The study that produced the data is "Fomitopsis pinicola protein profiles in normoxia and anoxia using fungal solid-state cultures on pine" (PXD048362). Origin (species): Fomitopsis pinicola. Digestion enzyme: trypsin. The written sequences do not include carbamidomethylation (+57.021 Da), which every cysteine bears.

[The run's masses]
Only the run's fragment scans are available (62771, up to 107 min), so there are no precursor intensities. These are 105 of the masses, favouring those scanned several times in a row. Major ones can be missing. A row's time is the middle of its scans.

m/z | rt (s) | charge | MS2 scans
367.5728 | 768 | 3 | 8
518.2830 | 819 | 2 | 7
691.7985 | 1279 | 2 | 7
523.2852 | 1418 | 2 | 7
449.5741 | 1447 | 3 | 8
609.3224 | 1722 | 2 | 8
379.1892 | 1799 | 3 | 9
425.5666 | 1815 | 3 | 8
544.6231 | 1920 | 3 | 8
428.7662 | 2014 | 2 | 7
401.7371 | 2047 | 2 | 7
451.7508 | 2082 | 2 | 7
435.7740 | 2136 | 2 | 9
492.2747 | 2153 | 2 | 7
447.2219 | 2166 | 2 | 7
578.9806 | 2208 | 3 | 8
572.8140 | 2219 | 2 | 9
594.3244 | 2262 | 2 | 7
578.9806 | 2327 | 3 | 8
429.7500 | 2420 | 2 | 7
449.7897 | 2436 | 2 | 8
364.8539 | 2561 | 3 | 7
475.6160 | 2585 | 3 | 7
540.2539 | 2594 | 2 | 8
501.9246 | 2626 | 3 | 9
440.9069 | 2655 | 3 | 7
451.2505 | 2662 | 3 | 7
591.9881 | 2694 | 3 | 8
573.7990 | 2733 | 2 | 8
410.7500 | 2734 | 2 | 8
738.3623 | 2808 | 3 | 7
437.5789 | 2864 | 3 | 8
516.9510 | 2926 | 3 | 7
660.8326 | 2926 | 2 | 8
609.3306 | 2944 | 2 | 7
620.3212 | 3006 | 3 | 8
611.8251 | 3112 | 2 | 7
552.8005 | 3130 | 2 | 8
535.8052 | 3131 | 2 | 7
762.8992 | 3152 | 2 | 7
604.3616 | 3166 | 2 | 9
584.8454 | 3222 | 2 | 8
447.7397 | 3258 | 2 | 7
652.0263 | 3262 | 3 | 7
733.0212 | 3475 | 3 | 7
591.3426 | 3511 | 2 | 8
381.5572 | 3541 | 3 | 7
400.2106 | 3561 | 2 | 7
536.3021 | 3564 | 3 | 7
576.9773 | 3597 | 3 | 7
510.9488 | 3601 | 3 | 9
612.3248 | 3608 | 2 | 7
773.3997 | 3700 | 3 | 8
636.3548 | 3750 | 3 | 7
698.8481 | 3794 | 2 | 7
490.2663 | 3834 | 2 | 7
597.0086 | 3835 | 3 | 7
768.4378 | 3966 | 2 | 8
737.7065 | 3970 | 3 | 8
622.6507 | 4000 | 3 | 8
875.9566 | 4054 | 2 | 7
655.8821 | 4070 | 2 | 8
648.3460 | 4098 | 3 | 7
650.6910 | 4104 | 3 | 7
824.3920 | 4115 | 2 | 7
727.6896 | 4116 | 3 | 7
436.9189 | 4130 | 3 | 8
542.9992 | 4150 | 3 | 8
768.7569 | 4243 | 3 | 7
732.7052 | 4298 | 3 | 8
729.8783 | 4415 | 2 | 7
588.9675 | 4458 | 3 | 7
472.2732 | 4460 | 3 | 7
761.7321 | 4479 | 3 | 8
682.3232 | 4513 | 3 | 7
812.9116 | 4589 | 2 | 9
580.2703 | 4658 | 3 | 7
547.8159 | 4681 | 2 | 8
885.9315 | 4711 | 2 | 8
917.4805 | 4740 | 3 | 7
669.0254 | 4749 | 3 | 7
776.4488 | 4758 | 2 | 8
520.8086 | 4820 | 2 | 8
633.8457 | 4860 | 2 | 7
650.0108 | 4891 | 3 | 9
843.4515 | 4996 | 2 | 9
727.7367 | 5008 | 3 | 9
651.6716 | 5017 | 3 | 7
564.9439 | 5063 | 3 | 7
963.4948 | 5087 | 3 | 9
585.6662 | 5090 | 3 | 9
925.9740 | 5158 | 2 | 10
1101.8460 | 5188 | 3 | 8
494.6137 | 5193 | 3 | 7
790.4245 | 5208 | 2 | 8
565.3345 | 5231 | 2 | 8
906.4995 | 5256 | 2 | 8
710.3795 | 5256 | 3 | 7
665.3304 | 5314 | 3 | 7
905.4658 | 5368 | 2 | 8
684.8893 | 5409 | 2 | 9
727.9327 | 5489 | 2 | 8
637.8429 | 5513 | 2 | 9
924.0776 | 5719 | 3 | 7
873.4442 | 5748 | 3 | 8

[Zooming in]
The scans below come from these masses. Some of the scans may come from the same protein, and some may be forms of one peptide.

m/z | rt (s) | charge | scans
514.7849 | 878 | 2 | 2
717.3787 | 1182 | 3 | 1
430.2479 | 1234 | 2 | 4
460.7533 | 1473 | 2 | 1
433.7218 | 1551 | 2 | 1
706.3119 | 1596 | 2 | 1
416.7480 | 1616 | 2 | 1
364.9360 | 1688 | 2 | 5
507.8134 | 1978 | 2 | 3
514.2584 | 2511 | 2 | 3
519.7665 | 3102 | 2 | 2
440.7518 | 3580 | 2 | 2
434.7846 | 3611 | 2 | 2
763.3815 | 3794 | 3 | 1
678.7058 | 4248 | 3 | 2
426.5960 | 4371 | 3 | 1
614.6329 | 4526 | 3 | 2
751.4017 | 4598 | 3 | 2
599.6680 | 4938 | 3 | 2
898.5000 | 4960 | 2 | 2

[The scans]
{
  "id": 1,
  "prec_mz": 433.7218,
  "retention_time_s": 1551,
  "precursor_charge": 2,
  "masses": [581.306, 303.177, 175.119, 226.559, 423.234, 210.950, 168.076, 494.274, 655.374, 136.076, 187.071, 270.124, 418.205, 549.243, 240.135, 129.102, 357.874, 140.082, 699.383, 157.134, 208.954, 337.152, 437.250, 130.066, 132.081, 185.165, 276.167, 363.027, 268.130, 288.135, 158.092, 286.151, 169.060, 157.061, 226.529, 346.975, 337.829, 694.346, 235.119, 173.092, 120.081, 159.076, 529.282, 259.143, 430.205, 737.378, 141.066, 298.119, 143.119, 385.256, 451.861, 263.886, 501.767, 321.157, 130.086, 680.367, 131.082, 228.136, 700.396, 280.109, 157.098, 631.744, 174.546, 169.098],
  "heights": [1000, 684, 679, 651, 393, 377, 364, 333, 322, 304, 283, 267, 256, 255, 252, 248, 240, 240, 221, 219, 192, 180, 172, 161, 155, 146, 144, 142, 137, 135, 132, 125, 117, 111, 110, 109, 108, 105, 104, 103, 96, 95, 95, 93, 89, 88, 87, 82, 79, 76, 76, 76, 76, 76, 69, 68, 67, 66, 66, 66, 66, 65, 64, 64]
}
Likeliest peptide: EGVSAFTR
Probability: 99%
Peak labels:
y5 581.306
y1 175.119
y3 423.234
y4 494.274
b2 187.071
y2 276.167
b3-H2O 268.130
y1-NH3 158.092
b2-H2O 169.060
F immonium 120.081
a2 159.076
y2-NH3 259.143
y6 680.367

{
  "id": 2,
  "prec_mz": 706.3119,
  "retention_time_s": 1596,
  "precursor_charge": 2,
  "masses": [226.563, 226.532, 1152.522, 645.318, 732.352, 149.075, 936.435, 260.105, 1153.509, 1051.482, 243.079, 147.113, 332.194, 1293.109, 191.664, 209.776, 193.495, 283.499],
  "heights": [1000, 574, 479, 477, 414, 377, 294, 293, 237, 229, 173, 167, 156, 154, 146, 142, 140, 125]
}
Likeliest peptide: MQTDGFSPSEGQK
Probability: 99%
Peak labels:
y11 1152.522
y6 645.318
y7 732.352
y9 936.435
b2 260.105
y10 1051.482
b2-NH3 243.079
y1 147.113
y3 332.194

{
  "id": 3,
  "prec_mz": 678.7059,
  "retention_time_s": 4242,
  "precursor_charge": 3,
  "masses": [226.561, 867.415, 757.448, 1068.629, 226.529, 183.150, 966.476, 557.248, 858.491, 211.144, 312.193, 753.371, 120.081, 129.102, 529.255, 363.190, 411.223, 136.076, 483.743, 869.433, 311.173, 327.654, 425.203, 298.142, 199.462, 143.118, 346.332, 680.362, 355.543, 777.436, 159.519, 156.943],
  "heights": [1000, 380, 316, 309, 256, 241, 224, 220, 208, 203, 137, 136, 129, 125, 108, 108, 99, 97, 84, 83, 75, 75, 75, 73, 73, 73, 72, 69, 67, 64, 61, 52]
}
Likeliest peptide: TGGHGFPVNVPLTPE[+14.0157]AIVSK
Probability: 35%
Peak labels:
b9 867.415
y7 757.448
y10 1068.629
int PL-CO 183.150
b10 966.476
b6 557.248
y8 858.491
int PL 211.144
int PLT 312.193
b8 753.371
F immonium 120.081
y1-H2O 129.102
a6 529.255
b10++ 483.743
int PVN 311.173
b7++ 327.654
b9-H2O++ 425.203

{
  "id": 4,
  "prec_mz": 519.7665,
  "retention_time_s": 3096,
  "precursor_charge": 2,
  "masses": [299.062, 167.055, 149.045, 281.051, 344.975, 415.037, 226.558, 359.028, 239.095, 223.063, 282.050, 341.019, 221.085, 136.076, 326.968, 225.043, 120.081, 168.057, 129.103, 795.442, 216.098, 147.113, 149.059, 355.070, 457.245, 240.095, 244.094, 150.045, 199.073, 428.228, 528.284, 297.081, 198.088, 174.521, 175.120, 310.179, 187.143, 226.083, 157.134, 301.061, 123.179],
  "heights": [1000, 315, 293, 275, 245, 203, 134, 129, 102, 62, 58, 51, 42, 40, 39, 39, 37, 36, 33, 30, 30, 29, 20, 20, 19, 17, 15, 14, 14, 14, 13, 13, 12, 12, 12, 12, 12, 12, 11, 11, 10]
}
Likeliest peptide: NEGPLAFYK
Probability: 90%
Peak labels:
Y immonium 136.076
F immonium 120.081
y1-H2O 129.103
y7 795.442
a2 216.098
y1 147.113
y3 457.245
b2 244.094
y4 528.284
y2 310.179
b2-H2O 226.083

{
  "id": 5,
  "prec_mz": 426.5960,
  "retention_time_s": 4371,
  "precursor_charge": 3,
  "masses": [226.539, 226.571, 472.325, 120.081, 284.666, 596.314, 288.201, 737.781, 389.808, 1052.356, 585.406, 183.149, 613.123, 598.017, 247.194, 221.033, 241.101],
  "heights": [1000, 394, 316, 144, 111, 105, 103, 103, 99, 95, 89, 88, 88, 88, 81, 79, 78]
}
Likeliest peptide: TPHFIPLALLR
Probability: 90%
Peak labels:
y4 472.325
F immonium 120.081
b5 596.314
y2 288.201
y5 585.406

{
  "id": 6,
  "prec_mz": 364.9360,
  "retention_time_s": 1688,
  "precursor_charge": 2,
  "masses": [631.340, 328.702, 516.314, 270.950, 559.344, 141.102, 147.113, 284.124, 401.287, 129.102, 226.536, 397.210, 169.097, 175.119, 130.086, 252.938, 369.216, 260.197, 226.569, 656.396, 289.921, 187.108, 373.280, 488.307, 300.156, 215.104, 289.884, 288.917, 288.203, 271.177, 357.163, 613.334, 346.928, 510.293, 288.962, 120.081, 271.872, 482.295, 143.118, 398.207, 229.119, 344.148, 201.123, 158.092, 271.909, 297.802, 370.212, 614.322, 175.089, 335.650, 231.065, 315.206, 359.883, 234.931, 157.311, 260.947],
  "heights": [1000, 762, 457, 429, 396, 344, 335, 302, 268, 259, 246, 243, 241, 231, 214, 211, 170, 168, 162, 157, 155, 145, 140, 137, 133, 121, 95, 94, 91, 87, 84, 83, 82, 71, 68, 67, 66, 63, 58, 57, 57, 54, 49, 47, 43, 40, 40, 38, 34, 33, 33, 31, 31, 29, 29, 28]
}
Likeliest peptide: no peptide assigned

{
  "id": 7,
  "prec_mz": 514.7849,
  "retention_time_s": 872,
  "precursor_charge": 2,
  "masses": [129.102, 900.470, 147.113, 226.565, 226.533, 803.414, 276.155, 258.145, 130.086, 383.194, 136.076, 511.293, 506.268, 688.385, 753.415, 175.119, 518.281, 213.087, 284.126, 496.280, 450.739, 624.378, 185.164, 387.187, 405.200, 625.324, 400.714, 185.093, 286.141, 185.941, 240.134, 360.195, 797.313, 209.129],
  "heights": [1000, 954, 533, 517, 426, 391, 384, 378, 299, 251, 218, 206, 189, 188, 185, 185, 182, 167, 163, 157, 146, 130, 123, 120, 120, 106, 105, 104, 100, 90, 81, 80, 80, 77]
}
Likeliest peptide: KPDAVLEEK
Probability: 99%
Peak labels:
y1-H2O 129.102
y8 900.470
y1 147.113
y7 803.414
y2 276.155
y2-H2O 258.145
y1-NH3 130.086
int PDAV 383.194
b5 511.293
prec-NH3++ 506.268
y6 688.385
b7 753.415
y4 518.281
int PD 213.087
int PDA 284.126
int PDAVL 496.280
y8++ 450.739
b6 624.378
y3-H2O 387.187
y3 405.200
int PDAVLE 625.324
int PD-CO 185.093
int DAV 286.141
b2-NH3 209.129

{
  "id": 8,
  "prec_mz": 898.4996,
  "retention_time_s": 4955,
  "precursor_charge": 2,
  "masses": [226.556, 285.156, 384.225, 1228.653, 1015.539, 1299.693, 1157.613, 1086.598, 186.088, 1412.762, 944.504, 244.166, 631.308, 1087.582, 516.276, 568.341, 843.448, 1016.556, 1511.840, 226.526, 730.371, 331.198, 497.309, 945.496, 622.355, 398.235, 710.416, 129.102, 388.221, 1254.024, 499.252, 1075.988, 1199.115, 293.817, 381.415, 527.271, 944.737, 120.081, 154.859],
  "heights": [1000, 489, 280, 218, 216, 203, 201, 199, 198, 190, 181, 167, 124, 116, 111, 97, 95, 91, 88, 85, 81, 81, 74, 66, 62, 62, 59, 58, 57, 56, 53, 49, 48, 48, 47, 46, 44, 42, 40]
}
Likeliest peptide: NAVVLAAAAATLVDQGSPK
Probability: 99%
Peak labels:
b3 285.156
b4 384.225
y13 1228.653
y10 1015.539
y14 1299.693
y12 1157.613
b2 186.088
y15 1412.762
y9 944.504
y2 244.166
y6 631.308
y5 516.276
b6 568.341
y8 843.448
y16 1511.840
y7 730.371
y3 331.198
b5 497.309
b7-NH3 622.355
b8 710.416
y1-H2O 129.102
y4 388.221
y5-NH3 499.252

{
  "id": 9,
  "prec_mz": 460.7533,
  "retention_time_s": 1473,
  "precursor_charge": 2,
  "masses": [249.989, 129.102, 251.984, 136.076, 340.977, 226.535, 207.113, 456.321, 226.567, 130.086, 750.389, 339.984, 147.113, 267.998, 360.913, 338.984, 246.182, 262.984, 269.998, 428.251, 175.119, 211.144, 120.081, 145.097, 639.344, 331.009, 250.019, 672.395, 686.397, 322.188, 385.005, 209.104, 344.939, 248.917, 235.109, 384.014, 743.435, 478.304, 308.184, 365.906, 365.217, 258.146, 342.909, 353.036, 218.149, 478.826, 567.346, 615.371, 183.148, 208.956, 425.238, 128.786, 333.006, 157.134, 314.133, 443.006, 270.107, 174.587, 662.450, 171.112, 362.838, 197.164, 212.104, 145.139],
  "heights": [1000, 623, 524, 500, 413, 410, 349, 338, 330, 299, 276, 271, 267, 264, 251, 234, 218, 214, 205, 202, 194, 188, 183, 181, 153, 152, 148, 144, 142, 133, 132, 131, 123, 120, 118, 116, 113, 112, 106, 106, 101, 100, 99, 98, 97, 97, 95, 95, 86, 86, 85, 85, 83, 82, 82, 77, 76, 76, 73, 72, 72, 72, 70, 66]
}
Likeliest peptide: AYAHLFAK
Probability: 99%
Peak labels:
y1-H2O 129.102
Y immonium 136.076
a2 207.113
y1-NH3 130.086
y1 147.113
F immonium 120.081
y6 686.397
int AHL 322.188
b2 235.109
y4 478.304
y5++ 308.184
y3 365.217
y2 218.149
y5 615.371
y7++ 425.238

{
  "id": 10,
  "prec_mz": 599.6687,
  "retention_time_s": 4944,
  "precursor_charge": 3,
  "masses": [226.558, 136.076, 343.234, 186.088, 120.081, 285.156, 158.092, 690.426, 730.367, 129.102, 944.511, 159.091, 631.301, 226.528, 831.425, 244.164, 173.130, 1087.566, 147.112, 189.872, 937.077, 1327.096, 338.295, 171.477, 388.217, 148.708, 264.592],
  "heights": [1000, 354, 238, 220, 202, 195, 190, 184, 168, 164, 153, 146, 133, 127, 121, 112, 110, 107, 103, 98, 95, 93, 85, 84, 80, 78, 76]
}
Likeliest peptide: NAVVLAAAAATLVDQGSPK as its M+1 isotope
Probability: 90%
Peak labels:
b2 186.088
b3 285.156
a2 158.092
y7 730.367
y1-H2O 129.102
y9 944.511
y6 631.301
y2 244.164
y1 147.112
y4 388.217

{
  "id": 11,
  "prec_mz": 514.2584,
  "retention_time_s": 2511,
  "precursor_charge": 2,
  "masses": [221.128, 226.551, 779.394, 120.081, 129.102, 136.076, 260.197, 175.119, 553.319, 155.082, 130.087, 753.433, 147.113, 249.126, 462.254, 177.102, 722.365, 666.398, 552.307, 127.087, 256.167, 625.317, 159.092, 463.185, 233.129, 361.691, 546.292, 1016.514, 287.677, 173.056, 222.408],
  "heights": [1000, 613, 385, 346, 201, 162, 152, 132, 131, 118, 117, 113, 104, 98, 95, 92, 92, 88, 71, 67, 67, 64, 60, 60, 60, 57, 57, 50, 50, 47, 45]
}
Likeliest peptide: TFGPYSDIK
Probability: 99%
Peak labels:
a2 221.128
y7 779.394
F immonium 120.081
y1-H2O 129.102
Y immonium 136.076
y2 260.197
int GP 155.082
y1-NH3 130.087
y1 147.113
b2 249.126
y4 462.254
y6 722.365
int GP-CO 127.087
y5 625.317
int PYSD 463.185
y6++ 361.691

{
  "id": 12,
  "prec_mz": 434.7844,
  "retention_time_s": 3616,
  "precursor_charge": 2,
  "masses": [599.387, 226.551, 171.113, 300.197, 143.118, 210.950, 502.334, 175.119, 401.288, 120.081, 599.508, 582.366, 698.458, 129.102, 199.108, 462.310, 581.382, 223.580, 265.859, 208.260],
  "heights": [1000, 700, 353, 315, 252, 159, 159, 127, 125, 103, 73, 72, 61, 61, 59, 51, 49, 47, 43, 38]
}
Likeliest peptide: GLVPTLIR
Probability: 99%
Peak labels:
y5 599.387
b2 171.113
y5++ 300.197
a2 143.118
y4 502.334
y1 175.119
y3 401.288
y5-NH3 582.366
y6 698.458
int PT 199.108
y5-H2O 581.382

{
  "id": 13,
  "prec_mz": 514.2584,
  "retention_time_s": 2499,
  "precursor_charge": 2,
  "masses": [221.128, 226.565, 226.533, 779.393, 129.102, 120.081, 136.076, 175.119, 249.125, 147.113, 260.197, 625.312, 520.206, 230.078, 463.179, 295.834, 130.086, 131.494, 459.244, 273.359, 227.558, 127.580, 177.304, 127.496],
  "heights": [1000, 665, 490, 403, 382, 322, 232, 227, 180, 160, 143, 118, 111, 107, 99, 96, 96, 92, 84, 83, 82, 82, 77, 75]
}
Same precursor as scan 11 and at about the same time. Recurring here: that scan's b2, y1, y2, y5 and y7.
Likeliest peptide: TFGPYSDIK
Probability: 99%
Peak labels:
a2 221.128
y7 779.393
y1-H2O 129.102
F immonium 120.081
Y immonium 136.076
b2 249.125
y1 147.113
y2 260.197
y5 625.312
int PYSD 463.179
y1-NH3 130.086

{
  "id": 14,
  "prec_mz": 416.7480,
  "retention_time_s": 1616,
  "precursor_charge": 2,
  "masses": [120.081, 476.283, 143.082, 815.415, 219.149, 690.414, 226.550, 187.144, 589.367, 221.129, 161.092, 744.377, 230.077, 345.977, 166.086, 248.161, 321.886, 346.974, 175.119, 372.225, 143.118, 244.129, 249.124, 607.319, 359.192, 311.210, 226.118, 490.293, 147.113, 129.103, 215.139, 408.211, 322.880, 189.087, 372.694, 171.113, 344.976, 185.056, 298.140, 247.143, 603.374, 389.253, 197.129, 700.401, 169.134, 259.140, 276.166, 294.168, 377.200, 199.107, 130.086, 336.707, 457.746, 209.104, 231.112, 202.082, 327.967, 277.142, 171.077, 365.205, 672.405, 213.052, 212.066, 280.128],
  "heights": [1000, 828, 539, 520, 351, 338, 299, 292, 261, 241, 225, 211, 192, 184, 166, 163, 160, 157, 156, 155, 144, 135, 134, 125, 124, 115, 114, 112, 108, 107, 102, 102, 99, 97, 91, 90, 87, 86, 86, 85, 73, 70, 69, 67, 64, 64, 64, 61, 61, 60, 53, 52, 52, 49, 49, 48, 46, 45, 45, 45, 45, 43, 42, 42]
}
Likeliest peptide: AATISLTR
Probability: 99%
Peak labels:
y4 476.283
b2 143.082
y6 690.414
y5 589.367
y1 175.119
y3-NH3 372.225
b3 244.129
b3-H2O 226.118
y3 389.253
y2-NH3 259.140
y2 276.166
y6-H2O++ 336.707
y6-H2O 672.405

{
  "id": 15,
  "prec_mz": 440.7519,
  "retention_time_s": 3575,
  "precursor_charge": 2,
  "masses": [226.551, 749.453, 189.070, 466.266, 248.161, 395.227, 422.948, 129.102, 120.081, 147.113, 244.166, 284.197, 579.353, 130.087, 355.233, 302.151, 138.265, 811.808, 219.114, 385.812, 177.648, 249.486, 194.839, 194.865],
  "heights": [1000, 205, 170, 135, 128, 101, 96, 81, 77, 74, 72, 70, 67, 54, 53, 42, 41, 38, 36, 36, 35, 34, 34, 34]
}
Likeliest peptide: MGLIAFTK
Probability: 99%
Peak labels:
y7 749.453
b2 189.070
y4 466.266
y2 248.161
y3 395.227
y1-H2O 129.102
F immonium 120.081
y1 147.113
int GLI 284.197
y5 579.353
y1-NH3 130.087
int GLIA 355.233
b3 302.151

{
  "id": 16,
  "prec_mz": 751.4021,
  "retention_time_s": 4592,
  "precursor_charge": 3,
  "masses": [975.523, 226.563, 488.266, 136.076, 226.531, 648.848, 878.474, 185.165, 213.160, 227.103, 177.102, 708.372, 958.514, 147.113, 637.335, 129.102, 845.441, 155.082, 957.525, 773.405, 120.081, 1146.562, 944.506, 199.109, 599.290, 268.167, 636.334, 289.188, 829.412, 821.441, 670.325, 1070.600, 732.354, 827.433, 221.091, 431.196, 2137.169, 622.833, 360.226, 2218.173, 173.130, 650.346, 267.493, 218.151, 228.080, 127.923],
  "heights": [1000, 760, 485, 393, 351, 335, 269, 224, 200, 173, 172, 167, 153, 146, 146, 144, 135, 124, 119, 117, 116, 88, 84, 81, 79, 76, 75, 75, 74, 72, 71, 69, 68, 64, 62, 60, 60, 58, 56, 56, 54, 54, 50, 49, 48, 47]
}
Likeliest peptide: IVTTSSQAGVYGLPGLANYAAAK
Probability: 99%
Peak labels:
y10 975.523
y10++ 488.266
Y immonium 136.076
y9 878.474
a2 185.165
b2 213.160
y7 708.372
y10-NH3 958.514
y1 147.113
y6 637.335
y1-H2O 129.102
b9 845.441
int PG 155.082
b12-H2O 1146.562
b10 944.506
int GLP 268.167
y3 289.188
y8 821.441
b9-H2O 827.433
int YG 221.091
y4 360.226
y2 218.151

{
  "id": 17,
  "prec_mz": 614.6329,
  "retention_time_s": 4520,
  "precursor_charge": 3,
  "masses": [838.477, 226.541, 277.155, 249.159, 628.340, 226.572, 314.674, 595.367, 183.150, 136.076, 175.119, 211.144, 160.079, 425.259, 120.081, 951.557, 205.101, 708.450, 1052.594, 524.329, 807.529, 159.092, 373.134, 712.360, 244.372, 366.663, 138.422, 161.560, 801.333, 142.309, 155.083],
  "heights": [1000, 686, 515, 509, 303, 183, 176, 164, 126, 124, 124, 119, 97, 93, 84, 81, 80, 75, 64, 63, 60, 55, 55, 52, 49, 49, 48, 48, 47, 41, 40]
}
Likeliest peptide: MTDQEWDEVIAVHLR
Probability: 90%
Peak labels:
y5 595.367
y1 175.119
y3 425.259
a2 205.101
y6 708.450
y4 524.329
W immonium 159.092

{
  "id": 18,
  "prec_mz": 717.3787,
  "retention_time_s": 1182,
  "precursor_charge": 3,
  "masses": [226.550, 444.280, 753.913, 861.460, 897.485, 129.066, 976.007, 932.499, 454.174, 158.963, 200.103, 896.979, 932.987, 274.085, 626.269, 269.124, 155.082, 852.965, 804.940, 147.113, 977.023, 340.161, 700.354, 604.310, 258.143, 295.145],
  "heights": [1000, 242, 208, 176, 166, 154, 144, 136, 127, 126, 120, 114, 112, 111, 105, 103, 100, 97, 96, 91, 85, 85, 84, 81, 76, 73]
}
Likeliest peptide: GAASAANTPPQRKPDAVLEEK
Probability: 90%
Peak labels:
y13++ 753.913
y15++ 861.460
y16++ isotope 897.485
b2 129.066
y18++ 976.007
y17++ 932.499
b3 200.103
y16++ 896.979
b4-H2O 269.124
y1 147.113
b5-H2O 340.161
y2-H2O 258.143

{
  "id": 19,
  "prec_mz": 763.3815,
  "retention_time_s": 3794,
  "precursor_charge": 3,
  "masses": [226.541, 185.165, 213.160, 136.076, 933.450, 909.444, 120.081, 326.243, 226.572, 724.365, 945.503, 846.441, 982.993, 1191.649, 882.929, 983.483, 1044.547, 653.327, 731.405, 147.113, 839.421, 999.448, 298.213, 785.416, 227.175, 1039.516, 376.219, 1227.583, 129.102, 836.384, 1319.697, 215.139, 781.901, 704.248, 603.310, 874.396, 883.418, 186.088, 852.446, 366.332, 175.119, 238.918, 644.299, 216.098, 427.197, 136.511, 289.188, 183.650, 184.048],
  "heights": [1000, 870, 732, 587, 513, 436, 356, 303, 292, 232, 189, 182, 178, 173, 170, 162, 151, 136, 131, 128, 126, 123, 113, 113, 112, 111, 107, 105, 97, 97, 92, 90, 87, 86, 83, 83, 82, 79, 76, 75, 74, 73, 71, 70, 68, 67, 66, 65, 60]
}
Likeliest peptide: IVNTASAAGIYGNFGQANYSAAK
Probability: 90%
Peak labels:
a2 185.165
b2 213.160
Y immonium 136.076
y9 909.444
F immonium 120.081
y7 724.365
b11-NH3 1044.547
y6 653.327
y1 147.113
b9 785.416
y4 376.219
y12 1227.583
y1-H2O 129.102
int GQ 186.088
int NT 216.098
y3 289.188
Probable co-eluting peptide: VLLVTSDNEQFVVDKEVAER/3 at m/z 764.07, with y1 175.119, b3 326.243, y5 603.310, y6 731.405, y8 945.503, y11 1319.697

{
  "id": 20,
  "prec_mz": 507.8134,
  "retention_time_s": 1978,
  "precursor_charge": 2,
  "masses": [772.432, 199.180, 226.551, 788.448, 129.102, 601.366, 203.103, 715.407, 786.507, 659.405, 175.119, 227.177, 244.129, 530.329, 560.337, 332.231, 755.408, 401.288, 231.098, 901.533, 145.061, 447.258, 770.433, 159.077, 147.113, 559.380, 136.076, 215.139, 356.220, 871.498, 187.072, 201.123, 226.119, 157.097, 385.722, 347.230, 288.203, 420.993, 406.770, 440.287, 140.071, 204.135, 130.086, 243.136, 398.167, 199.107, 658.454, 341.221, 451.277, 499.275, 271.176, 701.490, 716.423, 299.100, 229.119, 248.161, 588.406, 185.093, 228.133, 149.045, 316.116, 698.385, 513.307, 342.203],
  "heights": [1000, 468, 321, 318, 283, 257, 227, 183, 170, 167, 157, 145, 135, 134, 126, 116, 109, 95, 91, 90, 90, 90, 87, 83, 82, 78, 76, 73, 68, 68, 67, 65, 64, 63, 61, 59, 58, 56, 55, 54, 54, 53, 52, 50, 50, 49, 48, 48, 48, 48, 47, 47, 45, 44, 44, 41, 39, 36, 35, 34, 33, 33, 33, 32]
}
Likeliest peptide: LLEVLDKGK
Probability: 99%
Peak labels:
a2 199.180
y7 788.448
y1-H2O 129.102
y6 659.405
b2 227.177
y5 560.337
y3 332.231
y8 901.533
y4 447.258
y7-H2O 770.433
y1 147.113
b3 356.220
y7-H2O++ 385.722
y2 204.135
y1-NH3 130.086
y8++ 451.277
int LEV 342.203
Probable co-eluting peptide: SGVGNAELLR/2 at m/z 508.28, with b2 145.061, y1 175.119, b3 244.129, y2 288.203, y3 401.288, y4 530.329, y5 601.366, y6 715.407, y7 772.432, y8 871.498

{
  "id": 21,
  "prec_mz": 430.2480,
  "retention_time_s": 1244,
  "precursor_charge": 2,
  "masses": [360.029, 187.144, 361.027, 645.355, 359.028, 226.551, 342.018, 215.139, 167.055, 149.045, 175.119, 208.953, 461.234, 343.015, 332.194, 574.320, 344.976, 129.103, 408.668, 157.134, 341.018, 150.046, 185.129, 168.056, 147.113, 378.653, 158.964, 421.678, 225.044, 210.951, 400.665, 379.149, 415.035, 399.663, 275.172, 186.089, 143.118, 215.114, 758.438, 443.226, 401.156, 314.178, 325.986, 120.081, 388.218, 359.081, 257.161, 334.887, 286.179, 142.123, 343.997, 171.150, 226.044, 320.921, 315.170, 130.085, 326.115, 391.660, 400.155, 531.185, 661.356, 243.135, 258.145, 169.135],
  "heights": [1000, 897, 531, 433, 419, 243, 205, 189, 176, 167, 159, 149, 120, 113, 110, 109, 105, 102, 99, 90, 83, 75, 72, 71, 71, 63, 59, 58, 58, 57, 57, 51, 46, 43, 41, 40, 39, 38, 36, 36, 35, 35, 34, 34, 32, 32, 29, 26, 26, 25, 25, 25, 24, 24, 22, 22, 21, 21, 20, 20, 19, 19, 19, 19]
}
Likeliest peptide: TLAIEGQK
Probability: 99%
Peak labels:
a2 187.144
y6 645.355
b2 215.139
y4 461.234
y3 332.194
y5 574.320
y1-H2O 129.103
y1 147.113
y2 275.172
y7 758.438
y4-H2O 443.226
y6-H2O++ 314.178
y2-H2O 257.161
b3 286.179
y3-NH3 315.170
y1-NH3 130.085
y2-NH3 258.145

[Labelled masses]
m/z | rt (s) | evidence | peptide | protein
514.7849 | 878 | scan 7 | KPDAVLEEK | Ketoreductase domain-containing protein (S8G615)
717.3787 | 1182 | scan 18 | GAASAANTPPQRKPDAVLEEK | Ketoreductase domain-containing protein (S8G615)
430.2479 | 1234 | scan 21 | TLAIEGQK | Ketoreductase domain-containing protein (S8G615)
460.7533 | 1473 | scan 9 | AYAHLFAK | Ketoreductase domain-containing protein (S8G615)
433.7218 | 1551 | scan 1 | EGVSAFTR | Mitochondrial carrier (S8EHW6)
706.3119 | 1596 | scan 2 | MQTDGFSPSEGQK | Mitochondrial carrier (S8EHW6)
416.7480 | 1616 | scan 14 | AATISLTR | Ketoreductase domain-containing protein (S8G615)
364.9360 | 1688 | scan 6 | unknown | -
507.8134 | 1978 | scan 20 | LLEVLDKGK | Ketoreductase domain-containing protein (S8G615)
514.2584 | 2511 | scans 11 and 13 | TFGPYSDIK | Ketoreductase domain-containing protein (S8G615)
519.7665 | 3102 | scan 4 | NEGPLAFYK | Mitochondrial carrier (S8EHW6)
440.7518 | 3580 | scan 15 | MGLIAFTK | Ketoreductase domain-containing protein (S8G615)
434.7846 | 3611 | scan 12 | GLVPTLIR | Mitochondrial carrier (S8EHW6)
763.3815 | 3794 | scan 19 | IVNTASAAGIYGNFGQANYSAAK | Ketoreductase domain-containing protein (S8G615)
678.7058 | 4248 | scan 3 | TGGHGFPVNVPLTPE[+14.0157]AIVSK (only a guess) | Ketoreductase domain-containing protein (S8G615), if the peptide is right
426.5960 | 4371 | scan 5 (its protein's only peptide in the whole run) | TPHFIPLALLR | EVE domain-containing protein (S8E835) (rests on one peptide)
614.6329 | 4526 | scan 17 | MTDQEWDEVIAVHLR | Ketoreductase domain-containing protein (S8G615)
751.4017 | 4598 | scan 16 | IVTTSSQAGVYGLPGLANYAAAK | Ketoreductase domain-containing protein (S8G615)
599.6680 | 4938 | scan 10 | NAVVLAAAAATLVDQGSPK as its M+1 isotope | Ketoreductase domain-containing protein (S8G615)
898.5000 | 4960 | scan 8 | NAVVLAAAAATLVDQGSPK | Ketoreductase domain-containing protein (S8G615)

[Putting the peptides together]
- Scans 1, 2, 4 and 12: 4 peptides of Mitochondrial carrier (FOMPIDRAFT_1021863, S8EHW6, Fomitopsis schrenkii). These scans cover residues 53-61, 234-246 and 261-276 of its 302 residues.
- Scans 7, 8, 9, 10, 11, 13, 14, 15, 16, 17, 18, 19, 20 and 21: 12 peptides of Ketoreductase domain-containing protein (FOMPIDRAFT_67625, S8G615, Fomitopsis schrenkii). These scans cover residues 136-166, 291-298, 369-383, 404-442, 684-692, 736-756, 807-815 and 849-867 of its 870 residues. Scan 3 may belong here too.